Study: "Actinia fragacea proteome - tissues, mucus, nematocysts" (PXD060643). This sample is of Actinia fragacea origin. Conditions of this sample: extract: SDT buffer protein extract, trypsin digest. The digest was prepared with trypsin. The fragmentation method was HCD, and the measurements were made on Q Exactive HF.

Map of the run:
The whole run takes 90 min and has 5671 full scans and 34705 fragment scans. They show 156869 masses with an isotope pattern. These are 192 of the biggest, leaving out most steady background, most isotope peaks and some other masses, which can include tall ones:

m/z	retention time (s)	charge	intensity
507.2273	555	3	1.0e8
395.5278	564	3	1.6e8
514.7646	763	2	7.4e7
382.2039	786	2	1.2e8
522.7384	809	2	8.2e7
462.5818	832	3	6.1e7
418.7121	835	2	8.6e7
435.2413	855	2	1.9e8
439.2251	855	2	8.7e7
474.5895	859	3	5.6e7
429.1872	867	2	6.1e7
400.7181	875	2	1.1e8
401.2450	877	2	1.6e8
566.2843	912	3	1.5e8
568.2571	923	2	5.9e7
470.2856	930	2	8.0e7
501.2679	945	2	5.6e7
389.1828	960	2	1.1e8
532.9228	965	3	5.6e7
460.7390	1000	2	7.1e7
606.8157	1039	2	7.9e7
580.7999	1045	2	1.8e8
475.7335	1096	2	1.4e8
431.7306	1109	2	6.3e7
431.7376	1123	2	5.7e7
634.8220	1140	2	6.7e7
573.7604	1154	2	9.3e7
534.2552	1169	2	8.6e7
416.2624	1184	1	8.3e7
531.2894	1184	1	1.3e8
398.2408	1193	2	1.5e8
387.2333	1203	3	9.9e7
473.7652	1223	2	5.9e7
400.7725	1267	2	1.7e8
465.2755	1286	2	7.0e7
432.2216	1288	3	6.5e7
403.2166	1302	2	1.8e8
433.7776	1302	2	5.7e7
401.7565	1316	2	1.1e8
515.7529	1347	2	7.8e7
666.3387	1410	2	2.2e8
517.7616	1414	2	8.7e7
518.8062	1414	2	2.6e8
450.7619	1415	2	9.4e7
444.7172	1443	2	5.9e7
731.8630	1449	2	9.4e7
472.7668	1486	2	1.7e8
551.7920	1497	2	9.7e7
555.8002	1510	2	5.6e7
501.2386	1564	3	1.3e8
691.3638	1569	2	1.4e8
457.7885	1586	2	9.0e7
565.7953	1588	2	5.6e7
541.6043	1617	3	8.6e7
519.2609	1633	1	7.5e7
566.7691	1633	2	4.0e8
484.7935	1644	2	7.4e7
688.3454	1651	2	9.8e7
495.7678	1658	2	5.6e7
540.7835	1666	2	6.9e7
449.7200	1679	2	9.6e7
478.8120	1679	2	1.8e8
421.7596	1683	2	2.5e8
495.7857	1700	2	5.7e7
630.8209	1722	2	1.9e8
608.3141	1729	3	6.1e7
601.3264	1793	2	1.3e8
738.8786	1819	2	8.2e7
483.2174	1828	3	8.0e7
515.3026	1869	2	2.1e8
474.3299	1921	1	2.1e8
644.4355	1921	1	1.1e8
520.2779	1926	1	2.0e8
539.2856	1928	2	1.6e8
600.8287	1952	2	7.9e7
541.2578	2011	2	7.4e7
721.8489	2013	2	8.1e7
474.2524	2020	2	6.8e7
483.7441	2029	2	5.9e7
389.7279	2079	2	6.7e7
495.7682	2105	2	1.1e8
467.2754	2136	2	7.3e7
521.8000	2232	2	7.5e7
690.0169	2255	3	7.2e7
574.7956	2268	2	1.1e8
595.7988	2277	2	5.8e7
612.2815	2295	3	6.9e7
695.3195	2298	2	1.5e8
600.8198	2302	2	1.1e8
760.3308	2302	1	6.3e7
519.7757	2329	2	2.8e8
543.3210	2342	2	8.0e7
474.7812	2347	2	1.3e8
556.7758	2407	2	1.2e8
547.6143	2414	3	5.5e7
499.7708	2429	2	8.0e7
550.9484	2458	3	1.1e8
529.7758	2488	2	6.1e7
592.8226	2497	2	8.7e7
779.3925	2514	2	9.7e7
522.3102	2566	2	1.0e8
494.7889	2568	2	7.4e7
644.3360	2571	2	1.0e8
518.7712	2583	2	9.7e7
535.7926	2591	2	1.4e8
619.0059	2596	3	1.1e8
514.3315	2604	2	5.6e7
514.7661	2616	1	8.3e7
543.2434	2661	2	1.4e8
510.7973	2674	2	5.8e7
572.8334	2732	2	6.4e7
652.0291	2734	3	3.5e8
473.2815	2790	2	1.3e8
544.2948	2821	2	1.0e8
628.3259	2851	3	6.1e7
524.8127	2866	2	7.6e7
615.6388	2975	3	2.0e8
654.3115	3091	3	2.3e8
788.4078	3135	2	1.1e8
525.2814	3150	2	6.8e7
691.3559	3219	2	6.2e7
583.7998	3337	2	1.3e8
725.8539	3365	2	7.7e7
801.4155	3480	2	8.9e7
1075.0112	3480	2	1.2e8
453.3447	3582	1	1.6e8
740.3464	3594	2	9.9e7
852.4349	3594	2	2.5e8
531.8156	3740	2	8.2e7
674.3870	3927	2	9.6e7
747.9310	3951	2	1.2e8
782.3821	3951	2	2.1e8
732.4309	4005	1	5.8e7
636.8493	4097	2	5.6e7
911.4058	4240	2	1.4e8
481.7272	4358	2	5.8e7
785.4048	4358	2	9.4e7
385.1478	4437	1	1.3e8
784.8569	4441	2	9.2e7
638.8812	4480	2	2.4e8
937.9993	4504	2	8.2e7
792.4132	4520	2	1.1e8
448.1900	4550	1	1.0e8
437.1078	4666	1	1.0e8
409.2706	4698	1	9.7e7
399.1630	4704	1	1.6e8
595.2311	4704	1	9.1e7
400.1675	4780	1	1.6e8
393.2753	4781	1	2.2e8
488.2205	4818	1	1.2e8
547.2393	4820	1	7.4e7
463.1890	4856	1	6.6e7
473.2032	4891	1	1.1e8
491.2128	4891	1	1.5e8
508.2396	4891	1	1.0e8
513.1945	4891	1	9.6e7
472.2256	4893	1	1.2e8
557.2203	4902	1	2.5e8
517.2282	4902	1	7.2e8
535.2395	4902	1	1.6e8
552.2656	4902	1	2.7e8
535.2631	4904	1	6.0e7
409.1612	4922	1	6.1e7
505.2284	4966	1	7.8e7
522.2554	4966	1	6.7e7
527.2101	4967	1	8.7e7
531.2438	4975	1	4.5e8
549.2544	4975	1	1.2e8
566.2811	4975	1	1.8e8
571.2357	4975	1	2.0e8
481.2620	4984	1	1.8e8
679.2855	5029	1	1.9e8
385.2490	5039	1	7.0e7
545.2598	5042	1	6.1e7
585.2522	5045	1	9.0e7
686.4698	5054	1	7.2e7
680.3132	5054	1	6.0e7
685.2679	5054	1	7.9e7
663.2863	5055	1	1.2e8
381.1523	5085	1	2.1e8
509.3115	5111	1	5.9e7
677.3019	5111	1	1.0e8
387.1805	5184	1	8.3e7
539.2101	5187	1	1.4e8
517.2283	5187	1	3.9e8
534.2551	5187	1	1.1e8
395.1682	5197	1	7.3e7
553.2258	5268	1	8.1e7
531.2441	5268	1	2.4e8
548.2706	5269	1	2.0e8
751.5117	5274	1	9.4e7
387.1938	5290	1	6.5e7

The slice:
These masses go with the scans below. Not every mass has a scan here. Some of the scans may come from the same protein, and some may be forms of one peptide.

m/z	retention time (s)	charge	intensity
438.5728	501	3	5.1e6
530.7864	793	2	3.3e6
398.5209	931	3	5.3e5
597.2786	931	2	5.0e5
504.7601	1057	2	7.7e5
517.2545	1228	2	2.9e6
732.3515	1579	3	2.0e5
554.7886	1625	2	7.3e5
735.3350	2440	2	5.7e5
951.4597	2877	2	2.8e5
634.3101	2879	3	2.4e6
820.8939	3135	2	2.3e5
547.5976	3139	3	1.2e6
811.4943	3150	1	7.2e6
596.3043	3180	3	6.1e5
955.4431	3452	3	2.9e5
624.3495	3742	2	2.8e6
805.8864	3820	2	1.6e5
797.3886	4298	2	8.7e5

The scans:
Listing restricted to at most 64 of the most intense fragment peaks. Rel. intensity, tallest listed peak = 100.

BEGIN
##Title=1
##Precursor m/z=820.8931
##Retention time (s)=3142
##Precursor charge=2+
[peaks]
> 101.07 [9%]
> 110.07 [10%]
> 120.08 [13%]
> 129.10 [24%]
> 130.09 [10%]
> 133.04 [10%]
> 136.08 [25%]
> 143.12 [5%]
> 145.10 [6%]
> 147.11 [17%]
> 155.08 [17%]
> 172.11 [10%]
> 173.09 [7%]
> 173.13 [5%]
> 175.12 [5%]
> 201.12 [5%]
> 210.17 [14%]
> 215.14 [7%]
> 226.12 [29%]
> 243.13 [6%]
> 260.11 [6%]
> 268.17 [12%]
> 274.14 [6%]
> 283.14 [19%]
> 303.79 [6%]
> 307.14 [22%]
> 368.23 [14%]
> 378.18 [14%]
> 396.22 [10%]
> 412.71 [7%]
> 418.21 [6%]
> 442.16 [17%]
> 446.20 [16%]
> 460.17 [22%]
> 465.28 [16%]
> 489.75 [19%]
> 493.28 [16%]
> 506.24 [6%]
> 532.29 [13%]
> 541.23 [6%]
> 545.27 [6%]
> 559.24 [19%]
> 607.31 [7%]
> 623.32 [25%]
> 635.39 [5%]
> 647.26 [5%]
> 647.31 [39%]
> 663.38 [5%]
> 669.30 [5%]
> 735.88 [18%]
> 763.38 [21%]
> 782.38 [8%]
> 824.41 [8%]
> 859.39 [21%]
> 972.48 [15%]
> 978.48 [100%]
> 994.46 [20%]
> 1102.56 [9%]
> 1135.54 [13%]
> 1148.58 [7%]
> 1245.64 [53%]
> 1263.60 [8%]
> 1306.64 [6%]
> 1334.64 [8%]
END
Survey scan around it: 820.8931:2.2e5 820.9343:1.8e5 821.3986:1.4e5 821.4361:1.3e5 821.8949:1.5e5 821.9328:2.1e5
Annotated peaks: 147.11 is y1, 307.14 is y2, 378.18 is y3, 506.24 is y4, 669.30 is y5, 782.38 is y6, 994.46 is y8, 763.38 is y12++, 532.29 is b4, 647.31 is b5, 859.39 is b7, 972.48 is b8, 1135.54 is b9, 1263.60 is b10, 1334.64 is b11, 129.10 is y1-H2O, 130.09 is y1-NH3, 1306.64 is a11, 101.07 is immonium Q, 120.08 is immonium F, 133.04 is immonium C(cam), 136.08 is immonium Y
Putative peptide: DFRLDPDLYQAC(cam)K - 99%
Protein: Golgi apparatus protein 1-like isoform X1 (LOC116292546, A0A6P8HIS0, Actinia tenebrosa)

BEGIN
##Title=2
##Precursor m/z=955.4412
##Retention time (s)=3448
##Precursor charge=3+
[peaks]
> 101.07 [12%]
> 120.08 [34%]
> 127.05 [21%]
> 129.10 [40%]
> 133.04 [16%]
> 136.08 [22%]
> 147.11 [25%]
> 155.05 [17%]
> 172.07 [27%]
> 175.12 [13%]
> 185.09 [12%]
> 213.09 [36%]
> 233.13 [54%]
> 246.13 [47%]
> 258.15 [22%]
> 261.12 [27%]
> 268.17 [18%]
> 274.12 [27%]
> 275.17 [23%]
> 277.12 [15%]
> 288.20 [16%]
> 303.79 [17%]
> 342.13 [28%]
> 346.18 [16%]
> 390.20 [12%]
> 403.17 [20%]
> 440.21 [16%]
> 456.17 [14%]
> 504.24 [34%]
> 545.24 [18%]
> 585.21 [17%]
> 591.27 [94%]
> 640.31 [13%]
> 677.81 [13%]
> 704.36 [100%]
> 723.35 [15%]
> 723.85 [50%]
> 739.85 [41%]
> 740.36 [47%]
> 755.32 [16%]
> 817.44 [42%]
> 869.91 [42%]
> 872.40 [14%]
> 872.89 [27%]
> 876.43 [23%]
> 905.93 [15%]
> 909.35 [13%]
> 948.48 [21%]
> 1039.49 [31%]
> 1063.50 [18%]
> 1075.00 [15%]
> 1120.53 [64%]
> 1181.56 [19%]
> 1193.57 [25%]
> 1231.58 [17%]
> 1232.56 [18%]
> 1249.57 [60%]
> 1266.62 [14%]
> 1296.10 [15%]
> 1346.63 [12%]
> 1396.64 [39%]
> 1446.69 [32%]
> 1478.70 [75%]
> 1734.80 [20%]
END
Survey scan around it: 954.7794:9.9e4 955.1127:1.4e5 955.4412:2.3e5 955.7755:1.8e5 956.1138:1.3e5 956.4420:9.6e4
Annotated peaks: 175.12 is y1, 288.20 is y2, 1181.56 is y9, 1734.80 is y14, 1075.00 is y18++, 1231.58 is y21++, 1296.10 is y22++, 274.12 is b2, 403.17 is b3, 133.04 is a1, 246.13 is a2, 390.20 is internal ELF, 101.07 is immonium Q, 120.08 is immonium F
Putative peptide: C(cam)LEEALNDGKPVDNQC(cam)QSELFEIR - 75%
Protein: Golgi apparatus protein 1-like isoform X1 (LOC116292546, A0A6P8HIS0, Actinia tenebrosa), if the peptide is right

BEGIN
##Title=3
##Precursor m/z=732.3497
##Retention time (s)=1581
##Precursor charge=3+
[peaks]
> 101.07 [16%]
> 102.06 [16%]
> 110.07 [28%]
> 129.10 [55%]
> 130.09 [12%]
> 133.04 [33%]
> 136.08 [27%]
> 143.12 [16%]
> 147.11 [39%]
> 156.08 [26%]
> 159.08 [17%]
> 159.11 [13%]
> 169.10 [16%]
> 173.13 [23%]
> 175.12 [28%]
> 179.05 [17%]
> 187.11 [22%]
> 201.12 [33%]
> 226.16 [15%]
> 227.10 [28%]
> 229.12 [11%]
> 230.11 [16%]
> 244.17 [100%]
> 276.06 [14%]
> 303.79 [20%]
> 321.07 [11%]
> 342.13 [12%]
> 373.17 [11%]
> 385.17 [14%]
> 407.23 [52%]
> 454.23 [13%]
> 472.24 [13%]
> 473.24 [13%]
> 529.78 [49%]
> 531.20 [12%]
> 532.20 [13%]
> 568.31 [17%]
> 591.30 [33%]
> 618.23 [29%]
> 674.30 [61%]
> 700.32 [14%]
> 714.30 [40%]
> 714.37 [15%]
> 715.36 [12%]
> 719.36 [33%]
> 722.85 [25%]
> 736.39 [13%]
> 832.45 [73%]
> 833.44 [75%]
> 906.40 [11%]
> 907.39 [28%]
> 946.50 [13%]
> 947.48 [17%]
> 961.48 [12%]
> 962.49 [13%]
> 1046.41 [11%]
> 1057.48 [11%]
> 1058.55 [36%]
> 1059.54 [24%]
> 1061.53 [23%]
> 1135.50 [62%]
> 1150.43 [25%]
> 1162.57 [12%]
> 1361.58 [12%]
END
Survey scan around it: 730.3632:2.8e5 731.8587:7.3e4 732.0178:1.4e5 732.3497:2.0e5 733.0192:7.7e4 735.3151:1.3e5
Annotated peaks: 175.12 is y1, 591.30 is y5, 719.36 is y6, 832.45 is y7, 961.48 is y8, 1058.55 is y9, 529.78 is y9++, 230.11 is b2, 907.39 is b7, 1135.50 is b9, 472.24 is y8-H2O++, 342.13 is internal DPE, 454.23 is internal QLDP, 101.07 is immonium Q, 102.06 is immonium E, 133.04 is immonium C(cam), 136.08 is immonium Y, 962.49 is y8 iso1
Putative peptide: TQYRDDQLDPELQGAC(cam)KR as its M+2 isotope - 90%
Protein: Golgi apparatus protein 1-like isoform X1 (LOC116292546, A0A6P8HIS0, Actinia tenebrosa)

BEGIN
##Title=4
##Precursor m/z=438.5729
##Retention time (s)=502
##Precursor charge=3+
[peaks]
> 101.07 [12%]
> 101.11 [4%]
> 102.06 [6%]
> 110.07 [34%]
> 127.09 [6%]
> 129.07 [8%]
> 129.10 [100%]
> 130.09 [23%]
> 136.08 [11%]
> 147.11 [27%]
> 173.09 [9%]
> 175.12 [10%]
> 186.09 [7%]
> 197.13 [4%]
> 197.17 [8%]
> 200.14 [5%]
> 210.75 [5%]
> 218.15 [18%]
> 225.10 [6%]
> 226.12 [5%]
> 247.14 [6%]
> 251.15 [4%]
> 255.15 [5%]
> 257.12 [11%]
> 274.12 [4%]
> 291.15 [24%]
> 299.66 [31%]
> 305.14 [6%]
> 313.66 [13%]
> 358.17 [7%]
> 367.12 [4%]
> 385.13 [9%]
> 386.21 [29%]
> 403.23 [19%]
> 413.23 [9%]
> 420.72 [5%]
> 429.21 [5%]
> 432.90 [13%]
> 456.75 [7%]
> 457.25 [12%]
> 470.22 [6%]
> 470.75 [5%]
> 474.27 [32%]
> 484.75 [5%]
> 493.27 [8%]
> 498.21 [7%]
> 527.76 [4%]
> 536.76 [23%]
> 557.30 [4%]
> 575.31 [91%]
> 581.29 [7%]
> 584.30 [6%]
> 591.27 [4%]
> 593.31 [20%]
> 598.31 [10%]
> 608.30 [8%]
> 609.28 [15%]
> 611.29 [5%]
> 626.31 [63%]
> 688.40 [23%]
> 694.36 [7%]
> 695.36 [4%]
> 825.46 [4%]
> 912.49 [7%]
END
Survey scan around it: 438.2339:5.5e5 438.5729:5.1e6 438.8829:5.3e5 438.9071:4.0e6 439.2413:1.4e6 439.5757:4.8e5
Annotated peaks: 147.11 is y1, 218.15 is y2, 403.23 is y4, 474.27 is y5, 575.31 is y6, 536.76 is y10++, 593.31 is y11++, 420.72 is b7++, 484.75 is b9++, 584.30 is b11++, 129.10 is y1-H2O, 130.09 is y1-NH3, 200.14 is y2-H2O, 557.30 is y6-H2O, 527.76 is y10-H2O++, 101.11 is a1, 432.90 is p-NH3+++, 257.12 is internal AGQ, 358.17 is internal TAGQ, 498.21 is internal C(pam)SHV, 101.07 is immonium Q, 110.07 is immonium H
Putative peptide: KLC(pam)SHVTAGQAK - 70%
Protein: Golgi apparatus protein 1-like isoform X1 (LOC116292546, A0A6P8HIS0, Actinia tenebrosa), if the peptide is right

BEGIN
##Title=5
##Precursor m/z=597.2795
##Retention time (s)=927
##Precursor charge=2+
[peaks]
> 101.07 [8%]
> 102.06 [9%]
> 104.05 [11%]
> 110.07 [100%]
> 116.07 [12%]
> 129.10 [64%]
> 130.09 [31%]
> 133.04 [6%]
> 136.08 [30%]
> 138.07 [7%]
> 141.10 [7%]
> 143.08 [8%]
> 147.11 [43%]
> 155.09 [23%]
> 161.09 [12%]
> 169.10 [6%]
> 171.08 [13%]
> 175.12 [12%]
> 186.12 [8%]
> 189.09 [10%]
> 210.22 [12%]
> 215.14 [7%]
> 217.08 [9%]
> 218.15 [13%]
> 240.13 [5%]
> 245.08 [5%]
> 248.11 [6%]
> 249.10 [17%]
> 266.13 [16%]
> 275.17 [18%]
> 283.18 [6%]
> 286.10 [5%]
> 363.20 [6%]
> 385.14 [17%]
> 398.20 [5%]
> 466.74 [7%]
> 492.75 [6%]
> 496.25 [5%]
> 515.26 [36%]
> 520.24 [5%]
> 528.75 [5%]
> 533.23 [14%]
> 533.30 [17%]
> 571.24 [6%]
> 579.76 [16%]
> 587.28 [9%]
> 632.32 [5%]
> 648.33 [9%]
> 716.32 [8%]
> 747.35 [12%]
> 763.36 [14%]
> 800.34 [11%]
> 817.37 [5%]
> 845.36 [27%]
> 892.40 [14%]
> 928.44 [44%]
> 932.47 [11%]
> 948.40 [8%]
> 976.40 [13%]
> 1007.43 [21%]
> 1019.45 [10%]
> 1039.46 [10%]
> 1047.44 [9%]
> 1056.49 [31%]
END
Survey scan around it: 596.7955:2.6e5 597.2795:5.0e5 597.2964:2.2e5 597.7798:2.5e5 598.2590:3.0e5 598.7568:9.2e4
Annotated peaks: 147.11 is y1, 218.15 is y2, 496.25 is y8++, 587.28 is b5, 716.32 is b6, 845.36 is b7, 976.40 is b8, 1047.44 is b9, 129.10 is y1-H2O, 130.09 is y1-NH3, 817.37 is a7, 948.40 is a8, 1019.45 is a9, 102.06 is immonium E, 104.05 is immonium M
Putative peptide: SDRIDEEMAK - 99%
Protein: Coiled-coil domain-containing protein 93 (LOC116296497, A0A6P8I5W7, Actinia tenebrosa)

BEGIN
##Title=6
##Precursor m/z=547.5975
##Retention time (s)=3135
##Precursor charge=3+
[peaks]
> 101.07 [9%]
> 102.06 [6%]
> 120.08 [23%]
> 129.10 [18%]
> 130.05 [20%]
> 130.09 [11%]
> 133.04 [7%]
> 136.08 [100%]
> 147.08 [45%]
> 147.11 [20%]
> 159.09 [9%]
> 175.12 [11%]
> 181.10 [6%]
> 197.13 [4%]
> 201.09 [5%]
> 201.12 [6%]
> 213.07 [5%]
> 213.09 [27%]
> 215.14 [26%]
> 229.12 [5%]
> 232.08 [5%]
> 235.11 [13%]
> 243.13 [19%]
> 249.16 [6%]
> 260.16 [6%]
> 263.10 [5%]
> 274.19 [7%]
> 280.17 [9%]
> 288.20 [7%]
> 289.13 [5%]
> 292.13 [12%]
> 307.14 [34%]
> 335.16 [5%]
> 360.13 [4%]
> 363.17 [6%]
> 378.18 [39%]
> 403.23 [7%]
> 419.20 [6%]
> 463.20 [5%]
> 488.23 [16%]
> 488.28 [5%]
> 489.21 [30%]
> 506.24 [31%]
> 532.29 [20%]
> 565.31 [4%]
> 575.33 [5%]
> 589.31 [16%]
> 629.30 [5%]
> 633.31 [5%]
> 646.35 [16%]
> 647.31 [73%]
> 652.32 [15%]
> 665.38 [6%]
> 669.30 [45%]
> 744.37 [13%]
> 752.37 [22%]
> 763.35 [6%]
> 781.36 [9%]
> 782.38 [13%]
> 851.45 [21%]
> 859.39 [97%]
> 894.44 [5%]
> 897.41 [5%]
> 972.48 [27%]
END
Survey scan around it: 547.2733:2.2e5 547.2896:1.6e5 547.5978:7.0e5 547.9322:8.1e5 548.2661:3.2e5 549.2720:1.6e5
The same neutral mass as scan 1, in a different charge state and at about the same time. Shared peaks include that scan's b7, b8, y1, y2, y3, y4, y5 and y6.
Annotated peaks: 147.11 is y1, 307.14 is y2, 378.18 is y3, 506.24 is y4, 669.30 is y5, 335.16 is y5++, 782.38 is y6, 897.41 is y7, 263.10 is b2, 419.20 is b3, 532.29 is b4, 647.31 is b5, 744.37 is b6, 859.39 is b7, 972.48 is b8, 129.10 is y1-H2O, 130.09 is y1-NH3, 289.13 is y2-H2O, 488.23 is y4-H2O, 489.21 is y4-NH3, 629.30 is b5-H2O, 235.11 is a2, 201.12 is internal LD-CO, 213.09 is internal DP, 229.12 is internal LD, 232.08 is internal AC(cam), 292.13 is internal YQ, 360.13 is internal QAC(cam), 363.17 is internal YQA, 101.07 is immonium Q, 120.08 is immonium F, 133.04 is immonium C(cam), 136.08 is immonium Y
Putative peptide: DFRLDPDLYQAC(cam)K - 99%
Protein: Golgi apparatus protein 1-like isoform X1 (LOC116292546, A0A6P8HIS0, Actinia tenebrosa)

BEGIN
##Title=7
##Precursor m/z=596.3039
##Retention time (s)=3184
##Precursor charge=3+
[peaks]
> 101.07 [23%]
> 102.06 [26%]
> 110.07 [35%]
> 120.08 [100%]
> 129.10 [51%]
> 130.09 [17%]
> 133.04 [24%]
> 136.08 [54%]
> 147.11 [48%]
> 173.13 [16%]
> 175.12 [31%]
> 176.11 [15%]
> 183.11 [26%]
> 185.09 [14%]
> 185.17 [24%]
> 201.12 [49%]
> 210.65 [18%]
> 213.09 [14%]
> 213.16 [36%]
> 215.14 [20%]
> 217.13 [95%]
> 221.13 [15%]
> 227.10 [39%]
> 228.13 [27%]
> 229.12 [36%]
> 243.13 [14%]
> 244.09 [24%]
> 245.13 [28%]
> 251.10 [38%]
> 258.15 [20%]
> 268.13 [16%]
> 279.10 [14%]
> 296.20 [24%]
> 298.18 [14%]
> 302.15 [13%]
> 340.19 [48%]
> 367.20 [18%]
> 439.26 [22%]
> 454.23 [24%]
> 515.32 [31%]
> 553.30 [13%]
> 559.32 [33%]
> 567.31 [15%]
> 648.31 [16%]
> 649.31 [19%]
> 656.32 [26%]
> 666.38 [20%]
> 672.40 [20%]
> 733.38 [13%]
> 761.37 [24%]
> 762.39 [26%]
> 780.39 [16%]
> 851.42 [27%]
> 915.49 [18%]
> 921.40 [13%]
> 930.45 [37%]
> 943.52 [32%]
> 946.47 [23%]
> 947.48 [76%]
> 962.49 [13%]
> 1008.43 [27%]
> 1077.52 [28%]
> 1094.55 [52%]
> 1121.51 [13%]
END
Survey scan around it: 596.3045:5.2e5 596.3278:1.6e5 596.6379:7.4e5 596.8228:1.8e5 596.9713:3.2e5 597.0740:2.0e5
Annotated peaks: 147.11 is y1, 761.37 is y6, 921.40 is y7, 1008.43 is y8, 1121.51 is y9, 780.39 is y13++, 228.13 is b2, 454.23 is b4, 567.31 is b5, 666.38 is b6, 129.10 is y1-H2O, 130.09 is y1-NH3, 258.15 is y2-NH3, 101.07 is immonium Q, 102.06 is immonium E, 133.04 is immonium C(cam)
Putative peptide: INPEIVISC(cam)EDEIQK - 90%
Protein: Golgi apparatus protein 1-like isoform X1 (LOC116292546, A0A6P8HIS0, Actinia tenebrosa)

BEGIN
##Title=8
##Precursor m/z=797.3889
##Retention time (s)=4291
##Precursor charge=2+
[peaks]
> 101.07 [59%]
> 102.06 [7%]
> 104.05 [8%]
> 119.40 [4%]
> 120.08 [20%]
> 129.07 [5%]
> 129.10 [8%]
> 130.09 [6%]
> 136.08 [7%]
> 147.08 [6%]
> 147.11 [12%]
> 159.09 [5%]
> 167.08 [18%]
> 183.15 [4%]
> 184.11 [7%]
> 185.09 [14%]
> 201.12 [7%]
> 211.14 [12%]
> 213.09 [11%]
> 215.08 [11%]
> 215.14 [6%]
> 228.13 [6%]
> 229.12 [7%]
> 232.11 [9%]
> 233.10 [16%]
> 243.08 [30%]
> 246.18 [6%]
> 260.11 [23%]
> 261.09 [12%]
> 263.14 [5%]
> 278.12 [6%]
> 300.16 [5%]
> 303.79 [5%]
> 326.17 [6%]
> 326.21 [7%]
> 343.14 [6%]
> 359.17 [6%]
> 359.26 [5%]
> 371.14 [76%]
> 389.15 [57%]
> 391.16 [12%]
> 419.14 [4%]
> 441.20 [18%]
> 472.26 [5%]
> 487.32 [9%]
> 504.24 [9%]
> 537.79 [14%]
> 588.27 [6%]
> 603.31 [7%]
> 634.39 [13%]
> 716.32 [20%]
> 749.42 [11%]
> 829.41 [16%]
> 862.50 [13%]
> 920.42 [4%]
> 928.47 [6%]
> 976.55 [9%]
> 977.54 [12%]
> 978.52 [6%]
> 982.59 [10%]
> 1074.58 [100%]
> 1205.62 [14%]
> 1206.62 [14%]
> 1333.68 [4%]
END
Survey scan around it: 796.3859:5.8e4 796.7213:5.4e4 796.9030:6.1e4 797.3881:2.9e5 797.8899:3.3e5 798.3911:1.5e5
Annotated peaks: 147.11 is y1, 246.18 is y2, 359.26 is y3, 487.32 is y4, 634.39 is y5, 749.42 is y6, 862.50 is y7, 977.54 is y8, 1074.58 is y9, 537.79 is y9++, 1205.62 is y10, 603.31 is y10++, 1333.68 is y11, 261.09 is b2, 389.15 is b3, 129.10 is y1-H2O, 130.09 is y1-NH3, 243.08 is b2-H2O, 371.14 is b3-H2O, 102.06 is a1, 233.10 is a2, 185.09 is internal PD-CO, 201.12 is internal DI-CO, 213.09 is internal PD, 229.12 is internal DI, 232.11 is internal MQ-CO, 260.11 is internal MQ, 326.17 is internal PDI, 391.16 is internal DFQ, 441.20 is internal PDID, 504.24 is internal IDFQ, 588.27 is internal PDIDF, 716.32 is internal PDIDFQ, 101.07 is immonium Q, 104.05 is immonium M, 120.08 is immonium F, 1206.62 is y10 iso1
Putative peptide: EMQMPDIDFQLVK - 99%
Protein: Golgi apparatus protein 1-like isoform X1 (LOC116292546, A0A6P8HIS0, Actinia tenebrosa)

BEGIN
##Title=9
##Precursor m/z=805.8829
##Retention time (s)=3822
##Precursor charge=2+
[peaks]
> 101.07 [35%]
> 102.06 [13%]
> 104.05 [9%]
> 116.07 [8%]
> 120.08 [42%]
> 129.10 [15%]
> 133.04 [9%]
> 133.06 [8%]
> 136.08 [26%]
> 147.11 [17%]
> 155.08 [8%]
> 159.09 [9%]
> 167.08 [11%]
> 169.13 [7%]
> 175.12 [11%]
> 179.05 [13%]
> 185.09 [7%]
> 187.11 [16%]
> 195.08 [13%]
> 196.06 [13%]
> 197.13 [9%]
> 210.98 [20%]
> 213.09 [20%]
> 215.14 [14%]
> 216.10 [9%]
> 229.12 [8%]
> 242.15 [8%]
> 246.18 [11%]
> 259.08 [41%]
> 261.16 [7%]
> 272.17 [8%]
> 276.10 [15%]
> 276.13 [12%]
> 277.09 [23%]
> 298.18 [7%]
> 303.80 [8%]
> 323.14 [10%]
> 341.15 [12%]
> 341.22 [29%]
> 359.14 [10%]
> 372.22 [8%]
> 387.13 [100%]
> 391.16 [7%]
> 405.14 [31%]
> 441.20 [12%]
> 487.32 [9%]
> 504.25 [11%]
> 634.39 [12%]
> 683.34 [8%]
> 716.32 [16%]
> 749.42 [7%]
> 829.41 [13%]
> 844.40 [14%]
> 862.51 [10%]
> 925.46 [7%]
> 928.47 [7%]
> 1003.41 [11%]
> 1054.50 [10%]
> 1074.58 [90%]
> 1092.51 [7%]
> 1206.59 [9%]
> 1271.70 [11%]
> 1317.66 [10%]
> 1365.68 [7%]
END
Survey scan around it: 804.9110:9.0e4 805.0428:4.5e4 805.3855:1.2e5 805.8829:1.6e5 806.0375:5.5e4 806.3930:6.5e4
Annotated peaks: 147.11 is y1, 246.18 is y2, 487.32 is y4, 634.39 is y5, 749.42 is y6, 862.51 is y7, 1074.58 is y9, 277.09 is b2, 405.14 is b3, 129.10 is y1-H2O, 213.09 is b2-CH4SO, 259.08 is b2-H2O, 341.15 is b3-CH4SO, 387.13 is b3-H2O, 102.06 is a1, 229.12 is internal DI, 242.15 is internal QL, 276.10 is internal M(ox)Q, 276.13 is internal FQ, 341.22 is internal QLV, 391.16 is internal DFQ, 441.20 is internal PDID, 504.25 is internal IDFQ, 716.32 is internal PDIDFQ, 101.07 is immonium Q, 104.05 is immonium M, 120.08 is immonium F
Putative peptide: EM(ox)QMPDIDFQLVK as its M+1 isotope - 99%
Protein: Golgi apparatus protein 1-like isoform X1 (LOC116292546, A0A6P8HIS0, Actinia tenebrosa)

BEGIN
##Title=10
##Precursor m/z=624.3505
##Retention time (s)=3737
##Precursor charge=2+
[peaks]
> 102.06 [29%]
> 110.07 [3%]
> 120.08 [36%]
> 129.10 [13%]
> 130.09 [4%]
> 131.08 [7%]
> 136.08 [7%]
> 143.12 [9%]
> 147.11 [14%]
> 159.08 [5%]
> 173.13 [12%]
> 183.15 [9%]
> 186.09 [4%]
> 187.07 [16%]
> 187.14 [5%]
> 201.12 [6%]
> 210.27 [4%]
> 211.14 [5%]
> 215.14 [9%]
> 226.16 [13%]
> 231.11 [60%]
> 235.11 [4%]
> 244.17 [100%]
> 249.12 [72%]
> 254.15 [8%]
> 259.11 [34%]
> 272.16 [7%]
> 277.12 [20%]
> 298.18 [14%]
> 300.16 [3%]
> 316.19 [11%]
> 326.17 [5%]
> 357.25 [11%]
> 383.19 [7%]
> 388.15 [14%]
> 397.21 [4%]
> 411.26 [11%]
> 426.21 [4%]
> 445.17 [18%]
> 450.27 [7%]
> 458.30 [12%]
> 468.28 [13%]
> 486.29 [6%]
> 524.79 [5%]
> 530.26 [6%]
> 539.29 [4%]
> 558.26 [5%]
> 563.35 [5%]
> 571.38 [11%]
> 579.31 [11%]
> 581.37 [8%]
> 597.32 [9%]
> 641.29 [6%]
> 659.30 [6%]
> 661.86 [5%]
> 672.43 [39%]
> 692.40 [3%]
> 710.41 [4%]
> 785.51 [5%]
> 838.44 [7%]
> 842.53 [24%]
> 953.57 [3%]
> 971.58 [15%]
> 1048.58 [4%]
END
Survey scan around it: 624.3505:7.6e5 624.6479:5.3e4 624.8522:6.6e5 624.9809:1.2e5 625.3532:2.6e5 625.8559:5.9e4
Annotated peaks: no ion series assigned
Putative peptide: no reliable match

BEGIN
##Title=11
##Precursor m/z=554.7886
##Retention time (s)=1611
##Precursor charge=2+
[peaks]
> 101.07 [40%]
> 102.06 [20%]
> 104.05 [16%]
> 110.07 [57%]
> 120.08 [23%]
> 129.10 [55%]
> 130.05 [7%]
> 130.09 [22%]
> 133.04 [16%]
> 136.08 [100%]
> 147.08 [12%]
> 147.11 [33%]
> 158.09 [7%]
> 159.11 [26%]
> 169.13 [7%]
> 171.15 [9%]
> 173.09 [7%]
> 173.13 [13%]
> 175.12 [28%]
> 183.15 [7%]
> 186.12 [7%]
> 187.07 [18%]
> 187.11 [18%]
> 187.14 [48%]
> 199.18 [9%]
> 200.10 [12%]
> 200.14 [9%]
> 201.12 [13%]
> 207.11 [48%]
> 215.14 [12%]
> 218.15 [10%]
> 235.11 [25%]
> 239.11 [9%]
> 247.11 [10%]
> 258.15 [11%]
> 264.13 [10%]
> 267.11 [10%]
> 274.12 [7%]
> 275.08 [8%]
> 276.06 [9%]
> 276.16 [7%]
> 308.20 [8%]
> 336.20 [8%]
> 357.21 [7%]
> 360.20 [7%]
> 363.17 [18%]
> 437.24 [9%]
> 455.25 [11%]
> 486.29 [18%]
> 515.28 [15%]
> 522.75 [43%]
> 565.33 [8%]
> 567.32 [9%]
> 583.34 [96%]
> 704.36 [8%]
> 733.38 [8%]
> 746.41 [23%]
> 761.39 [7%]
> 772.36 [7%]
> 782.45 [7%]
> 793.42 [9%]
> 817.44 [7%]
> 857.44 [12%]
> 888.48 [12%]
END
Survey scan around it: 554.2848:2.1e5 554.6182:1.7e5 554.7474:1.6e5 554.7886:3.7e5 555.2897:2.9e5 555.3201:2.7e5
Annotated peaks: 147.11 is y1, 276.16 is y2, 486.29 is y4, 583.34 is y5, 746.41 is y6, 235.11 is b2, 363.17 is b3, 129.10 is y1-H2O, 130.09 is y1-NH3, 258.15 is y2-H2O, 565.33 is y5-H2O, 857.44 is y7-NH3, 207.11 is a2, 308.20 is internal PPI, 437.24 is internal PPIE, 101.07 is immonium Q, 102.06 is immonium E, 136.08 is immonium Y
Putative peptide: YAQYPPIEK - 99%
Protein: Dynein axonemal light chain 1 (LOC116297538, A0A6P8I1M7, Actinia tenebrosa)

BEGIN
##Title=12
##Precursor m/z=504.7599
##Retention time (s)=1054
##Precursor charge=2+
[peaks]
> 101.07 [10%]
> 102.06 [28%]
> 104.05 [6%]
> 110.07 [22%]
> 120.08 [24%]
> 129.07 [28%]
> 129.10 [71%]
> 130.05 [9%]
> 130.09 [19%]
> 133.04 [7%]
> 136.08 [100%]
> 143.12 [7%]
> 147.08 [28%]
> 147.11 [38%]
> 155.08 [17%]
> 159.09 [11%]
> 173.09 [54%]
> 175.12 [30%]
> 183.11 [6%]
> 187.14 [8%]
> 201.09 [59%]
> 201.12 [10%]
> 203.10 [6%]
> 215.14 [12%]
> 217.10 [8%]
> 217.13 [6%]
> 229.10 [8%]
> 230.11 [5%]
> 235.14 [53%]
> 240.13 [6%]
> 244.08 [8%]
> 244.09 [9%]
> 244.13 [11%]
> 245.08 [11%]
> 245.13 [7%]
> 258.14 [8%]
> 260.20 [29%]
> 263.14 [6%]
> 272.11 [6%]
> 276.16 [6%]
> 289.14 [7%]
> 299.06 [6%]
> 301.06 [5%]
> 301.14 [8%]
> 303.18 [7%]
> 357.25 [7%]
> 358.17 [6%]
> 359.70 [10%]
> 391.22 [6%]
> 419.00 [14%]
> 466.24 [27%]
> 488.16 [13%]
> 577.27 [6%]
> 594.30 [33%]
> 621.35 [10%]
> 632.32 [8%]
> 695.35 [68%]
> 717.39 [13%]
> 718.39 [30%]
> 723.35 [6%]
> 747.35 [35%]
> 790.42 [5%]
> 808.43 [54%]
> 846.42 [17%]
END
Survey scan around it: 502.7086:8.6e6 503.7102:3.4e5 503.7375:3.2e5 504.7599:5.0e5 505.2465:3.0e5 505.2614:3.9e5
Annotated peaks: 175.12 is y1, 303.18 is y2, 466.24 is y3, 594.30 is y4, 695.35 is y5, 808.43 is y6, 201.09 is b2, 577.27 is y4-NH3, 289.14 is y4-NH3++, 790.42 is y6-H2O, 173.09 is a2, 101.07 is immonium Q, 102.06 is immonium E, 136.08 is immonium Y
Putative peptide: AELTQYQR - 99%
Protein: Coiled-coil domain-containing protein 93 (LOC116296497, A0A6P8I5W7, Actinia tenebrosa)

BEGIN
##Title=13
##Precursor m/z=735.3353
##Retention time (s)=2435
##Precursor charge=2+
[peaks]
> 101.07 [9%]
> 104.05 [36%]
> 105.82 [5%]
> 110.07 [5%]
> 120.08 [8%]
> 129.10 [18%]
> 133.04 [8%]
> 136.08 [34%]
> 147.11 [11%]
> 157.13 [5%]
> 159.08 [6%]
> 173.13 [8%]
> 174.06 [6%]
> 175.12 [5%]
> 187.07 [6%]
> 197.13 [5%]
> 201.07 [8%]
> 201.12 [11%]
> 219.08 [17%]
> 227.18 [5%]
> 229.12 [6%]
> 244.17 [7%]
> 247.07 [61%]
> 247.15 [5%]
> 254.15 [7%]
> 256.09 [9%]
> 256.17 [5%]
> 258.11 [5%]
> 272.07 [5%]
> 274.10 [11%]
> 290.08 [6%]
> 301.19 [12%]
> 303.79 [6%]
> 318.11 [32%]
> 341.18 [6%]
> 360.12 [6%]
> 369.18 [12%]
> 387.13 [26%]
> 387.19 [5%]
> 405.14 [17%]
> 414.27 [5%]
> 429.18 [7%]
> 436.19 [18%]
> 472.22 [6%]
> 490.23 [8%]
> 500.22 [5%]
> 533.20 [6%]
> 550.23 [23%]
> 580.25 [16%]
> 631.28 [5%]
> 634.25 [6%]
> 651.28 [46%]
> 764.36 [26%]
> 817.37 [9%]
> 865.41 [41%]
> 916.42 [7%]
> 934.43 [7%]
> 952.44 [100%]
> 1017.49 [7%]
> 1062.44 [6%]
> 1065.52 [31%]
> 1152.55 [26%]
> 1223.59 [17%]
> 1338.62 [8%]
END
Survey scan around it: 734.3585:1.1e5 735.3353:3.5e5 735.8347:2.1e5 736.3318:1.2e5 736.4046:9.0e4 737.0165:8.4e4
Annotated peaks: 147.11 is y1, 436.19 is y3, 550.23 is y4, 651.28 is y5, 764.36 is y6, 865.41 is y7, 952.44 is y8, 1065.52 is y9, 1152.55 is y10, 1223.59 is y11, 1338.62 is y12, 247.07 is b2, 318.11 is b3, 405.14 is b4, 129.10 is y1-H2O, 533.20 is y4-NH3, 634.25 is y5-NH3, 934.43 is y8-H2O, 387.13 is b4-H2O, 500.22 is b5-H2O, 219.08 is a2, 159.08 is internal AS, 173.13 is internal SL-CO, 187.07 is internal DA, 201.12 is internal SL, 256.09 is internal DAS-H2O, 272.07 is internal C(cam)E-H2O, 274.10 is internal DAS, 290.08 is internal C(cam)E, 387.19 is internal DASL, 104.05 is immonium M, 133.04 is immonium C(cam)
Putative peptide: MDASLSTLTNC(cam)EK - 99%
Protein: Dynein axonemal light chain 1 (LOC116297538, A0A6P8I1M7, Actinia tenebrosa)

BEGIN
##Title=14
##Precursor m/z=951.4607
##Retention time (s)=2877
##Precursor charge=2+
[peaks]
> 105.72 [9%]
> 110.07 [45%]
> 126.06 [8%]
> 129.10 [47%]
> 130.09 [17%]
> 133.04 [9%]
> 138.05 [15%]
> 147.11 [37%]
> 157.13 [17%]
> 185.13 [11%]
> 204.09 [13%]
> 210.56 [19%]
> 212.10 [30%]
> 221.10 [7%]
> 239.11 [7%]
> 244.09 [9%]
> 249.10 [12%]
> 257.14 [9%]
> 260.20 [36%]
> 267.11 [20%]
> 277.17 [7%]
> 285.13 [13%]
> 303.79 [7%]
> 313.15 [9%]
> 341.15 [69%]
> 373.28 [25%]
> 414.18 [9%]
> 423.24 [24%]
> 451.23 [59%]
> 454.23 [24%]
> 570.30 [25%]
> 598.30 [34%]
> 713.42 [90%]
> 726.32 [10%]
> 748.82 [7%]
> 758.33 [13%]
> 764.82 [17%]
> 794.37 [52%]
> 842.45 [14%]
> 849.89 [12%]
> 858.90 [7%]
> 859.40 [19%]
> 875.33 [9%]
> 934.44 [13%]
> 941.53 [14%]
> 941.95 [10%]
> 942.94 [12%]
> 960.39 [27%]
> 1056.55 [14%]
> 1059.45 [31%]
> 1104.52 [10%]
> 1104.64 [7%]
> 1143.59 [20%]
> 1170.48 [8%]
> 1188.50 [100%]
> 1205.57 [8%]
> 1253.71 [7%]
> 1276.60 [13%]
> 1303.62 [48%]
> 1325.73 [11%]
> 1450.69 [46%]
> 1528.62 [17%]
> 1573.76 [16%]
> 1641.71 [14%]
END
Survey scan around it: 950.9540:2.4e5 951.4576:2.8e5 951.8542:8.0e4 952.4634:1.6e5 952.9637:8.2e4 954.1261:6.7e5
Annotated peaks: 147.11 is y1, 260.20 is y2, 373.28 is y3, 713.42 is y6, 842.45 is y7, 941.53 is y8, 1056.55 is y9, 1143.59 is y10, 1303.62 is y11, 1450.69 is y12, 794.37 is y13++, 858.90 is y14++, 185.13 is b2, 451.23 is b4, 598.30 is b5, 758.33 is b6, 960.39 is b8, 1059.45 is b9, 1188.50 is b10, 1528.62 is b13, 764.82 is b13++, 1641.71 is b14, 129.10 is y1-H2O, 130.09 is y1-NH3, 849.89 is y14-H2O++, 1170.48 is b10-H2O, 157.13 is a2, 423.24 is a4, 570.30 is a5, 941.95 is p-H2O++, 212.10 is internal PN, 239.11 is internal EH-CO, 244.09 is internal NE, 249.10 is internal EH-H2O, 257.14 is internal HF-CO, 267.11 is internal EH, 285.13 is internal HF, 341.15 is internal EPN, 414.18 is internal EHF, 454.23 is internal PNEL, 110.07 is immonium H, 133.04 is immonium C(cam), 859.40 is y14++ iso1
Putative peptide: AIEHFC(cam)SDVEPNELLK as its M+1 isotope - 99%
Protein: Golgi apparatus protein 1-like isoform X1 (LOC116292546, A0A6P8HIS0, Actinia tenebrosa)

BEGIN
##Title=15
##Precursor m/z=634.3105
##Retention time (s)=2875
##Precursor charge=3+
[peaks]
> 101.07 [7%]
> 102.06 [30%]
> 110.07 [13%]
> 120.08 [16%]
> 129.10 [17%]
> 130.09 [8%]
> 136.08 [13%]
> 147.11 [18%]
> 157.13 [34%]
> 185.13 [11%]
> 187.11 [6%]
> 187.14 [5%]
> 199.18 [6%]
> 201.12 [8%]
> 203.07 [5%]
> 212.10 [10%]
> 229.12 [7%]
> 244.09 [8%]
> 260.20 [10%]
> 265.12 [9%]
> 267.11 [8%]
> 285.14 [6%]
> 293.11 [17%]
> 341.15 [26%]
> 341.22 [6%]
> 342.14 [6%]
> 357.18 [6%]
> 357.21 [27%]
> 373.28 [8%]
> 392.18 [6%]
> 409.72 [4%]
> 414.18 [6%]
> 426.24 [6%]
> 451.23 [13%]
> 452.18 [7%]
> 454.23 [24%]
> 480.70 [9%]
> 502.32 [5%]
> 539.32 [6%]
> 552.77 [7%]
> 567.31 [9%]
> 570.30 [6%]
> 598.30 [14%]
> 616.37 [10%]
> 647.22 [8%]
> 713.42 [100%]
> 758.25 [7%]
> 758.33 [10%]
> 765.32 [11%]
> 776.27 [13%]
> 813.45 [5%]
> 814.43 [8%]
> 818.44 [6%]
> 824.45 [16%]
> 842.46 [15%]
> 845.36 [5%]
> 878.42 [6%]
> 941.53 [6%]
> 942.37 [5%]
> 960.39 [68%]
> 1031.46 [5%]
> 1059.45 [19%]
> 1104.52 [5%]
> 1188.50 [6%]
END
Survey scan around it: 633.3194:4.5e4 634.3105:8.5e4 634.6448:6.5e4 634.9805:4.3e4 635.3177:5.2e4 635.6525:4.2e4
Annotated peaks: 147.11 is y1, 260.20 is y2, 373.28 is y3, 187.14 is y3++, 502.32 is y4, 616.37 is y5, 713.42 is y6, 357.21 is y6++, 842.46 is y7, 941.53 is y8, 185.13 is b2, 451.23 is b4, 598.30 is b5, 758.33 is b6, 845.36 is b7, 960.39 is b8, 480.70 is b8++, 1059.45 is b9, 1188.50 is b10, 129.10 is y1-H2O, 130.09 is y1-NH3, 824.45 is y7-H2O, 414.18 is b7-H2O++, 942.37 is b8-H2O, 157.13 is a2, 570.30 is a5, 1031.46 is a9, 201.12 is internal VE-CO, 203.07 is internal SD, 212.10 is internal PN, 229.12 is internal VE, 244.09 is internal NE, 267.11 is internal EH, 285.14 is internal HF, 341.15 is internal EPN, 357.18 is internal NEL, 454.23 is internal PNEL, 567.31 is internal PNELL, 102.06 is immonium E, 110.07 is immonium H, 120.08 is immonium F
Putative peptide: AIEHFC(cam)SDVEPNELLK - 99%
Protein: Golgi apparatus protein 1-like isoform X1 (LOC116292546, A0A6P8HIS0, Actinia tenebrosa)

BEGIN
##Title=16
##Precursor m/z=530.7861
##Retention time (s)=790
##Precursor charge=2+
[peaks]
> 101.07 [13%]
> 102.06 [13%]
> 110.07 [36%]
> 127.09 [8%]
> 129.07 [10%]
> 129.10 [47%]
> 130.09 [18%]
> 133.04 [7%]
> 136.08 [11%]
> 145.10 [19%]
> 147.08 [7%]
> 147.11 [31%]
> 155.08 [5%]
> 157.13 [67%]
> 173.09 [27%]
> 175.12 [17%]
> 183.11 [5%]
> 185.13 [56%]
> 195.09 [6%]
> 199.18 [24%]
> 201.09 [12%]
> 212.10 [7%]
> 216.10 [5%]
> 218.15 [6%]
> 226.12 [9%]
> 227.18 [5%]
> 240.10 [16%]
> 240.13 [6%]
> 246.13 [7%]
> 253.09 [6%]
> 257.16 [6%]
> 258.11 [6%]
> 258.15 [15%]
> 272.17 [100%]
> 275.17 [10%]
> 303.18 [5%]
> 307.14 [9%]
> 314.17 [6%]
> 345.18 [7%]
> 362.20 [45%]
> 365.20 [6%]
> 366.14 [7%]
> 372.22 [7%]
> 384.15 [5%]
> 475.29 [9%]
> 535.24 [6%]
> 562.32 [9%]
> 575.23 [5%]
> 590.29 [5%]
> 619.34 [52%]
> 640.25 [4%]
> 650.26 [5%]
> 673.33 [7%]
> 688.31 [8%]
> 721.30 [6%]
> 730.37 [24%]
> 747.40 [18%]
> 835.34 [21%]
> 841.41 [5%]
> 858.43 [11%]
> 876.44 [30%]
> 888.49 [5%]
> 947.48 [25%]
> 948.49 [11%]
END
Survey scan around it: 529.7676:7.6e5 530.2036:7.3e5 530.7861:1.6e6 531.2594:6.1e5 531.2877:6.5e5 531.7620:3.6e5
Annotated peaks: 147.11 is y1, 275.17 is y2, 362.20 is y3, 475.29 is y4, 562.32 is y5, 619.34 is y6, 747.40 is y7, 876.44 is y8, 947.48 is y9, 185.13 is b2, 314.17 is b3, 129.10 is y1-H2O, 130.09 is y1-NH3, 257.16 is y2-H2O, 258.15 is y2-NH3, 345.18 is y3-NH3, 730.37 is y7-NH3, 365.20 is y7-H2O++, 858.43 is y8-H2O, 157.13 is a2, 173.09 is internal AE-CO, 201.09 is internal AE, 216.10 is internal SQ, 240.10 is internal EQ-H2O, 258.11 is internal EQ, 101.07 is immonium Q, 102.06 is immonium E
Putative peptide: LAEQGSISQK - 99%
Protein: Golgi apparatus protein 1-like isoform X1 (LOC116292546, A0A6P8HIS0, Actinia tenebrosa)
Probable second peptide in the scan: IINADSDDAK (2+, m/z 531.26): 218.15 is y2, 227.18 is b2, 535.24 is y5, 650.26 is y6, 721.30 is y7, 835.34 is y8

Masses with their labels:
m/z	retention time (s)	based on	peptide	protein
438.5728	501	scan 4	KLC(pam)SHVTAGQAK (uncertain)	Golgi apparatus protein 1-like isoform X1 (A0A6P8HIS0), if the peptide is right
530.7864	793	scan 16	LAEQGSISQK	Golgi apparatus protein 1-like isoform X1 (A0A6P8HIS0)
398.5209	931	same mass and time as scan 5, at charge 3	SDRIDEEMAK	Coiled-coil domain-containing protein 93 (A0A6P8I5W7)
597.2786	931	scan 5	SDRIDEEMAK	Coiled-coil domain-containing protein 93 (A0A6P8I5W7)
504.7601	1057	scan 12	AELTQYQR	Coiled-coil domain-containing protein 93 (A0A6P8I5W7)
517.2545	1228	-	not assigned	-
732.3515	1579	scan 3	TQYRDDQLDPELQGAC(cam)KR as its M+2 isotope	Golgi apparatus protein 1-like isoform X1 (A0A6P8HIS0)
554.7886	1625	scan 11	YAQYPPIEK	Dynein axonemal light chain 1 (A0A6P8I1M7)
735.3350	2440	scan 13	MDASLSTLTNC(cam)EK	Dynein axonemal light chain 1 (A0A6P8I1M7)
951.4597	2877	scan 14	AIEHFC(cam)SDVEPNELLK as its M+1 isotope	Golgi apparatus protein 1-like isoform X1 (A0A6P8HIS0)
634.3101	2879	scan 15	AIEHFC(cam)SDVEPNELLK	Golgi apparatus protein 1-like isoform X1 (A0A6P8HIS0)
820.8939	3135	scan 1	DFRLDPDLYQAC(cam)K	Golgi apparatus protein 1-like isoform X1 (A0A6P8HIS0)
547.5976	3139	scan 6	DFRLDPDLYQAC(cam)K	Golgi apparatus protein 1-like isoform X1 (A0A6P8HIS0)
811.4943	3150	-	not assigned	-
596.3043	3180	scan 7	INPEIVISC(cam)EDEIQK	Golgi apparatus protein 1-like isoform X1 (A0A6P8HIS0)
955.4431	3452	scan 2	C(cam)LEEALNDGKPVDNQC(cam)QSELFEIR (uncertain)	Golgi apparatus protein 1-like isoform X1 (A0A6P8HIS0), if the peptide is right
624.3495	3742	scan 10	not assigned	-
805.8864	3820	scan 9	EM(ox)QMPDIDFQLVK as its M+1 isotope	Golgi apparatus protein 1-like isoform X1 (A0A6P8HIS0)
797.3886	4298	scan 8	EMQMPDIDFQLVK	Golgi apparatus protein 1-like isoform X1 (A0A6P8HIS0)

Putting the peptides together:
- Scans 1, 3, 6, 7, 8, 9, 14, 15 and 16: 6 peptides of Golgi apparatus protein 1-like isoform X1 (LOC116292546, A0A6P8HIS0, Actinia tenebrosa). These scans cover residues 415-429, 448-457, 536-548, 844-856, 861-876 and 901-918 of its 1141 residues. Scans 2 and 4 may belong here too.
- Scans 5 and 12: 2 peptides of Coiled-coil domain-containing protein 93 (LOC116296497, A0A6P8I5W7, Actinia tenebrosa). These scans cover residues 384-393 and 501-508 of its 641 residues.
- Scans 11 and 13: 2 peptides of Dynein axonemal light chain 1 (LOC116297538, A0A6P8I1M7, Actinia tenebrosa). These scans cover residues 31-52 of its 192 residues.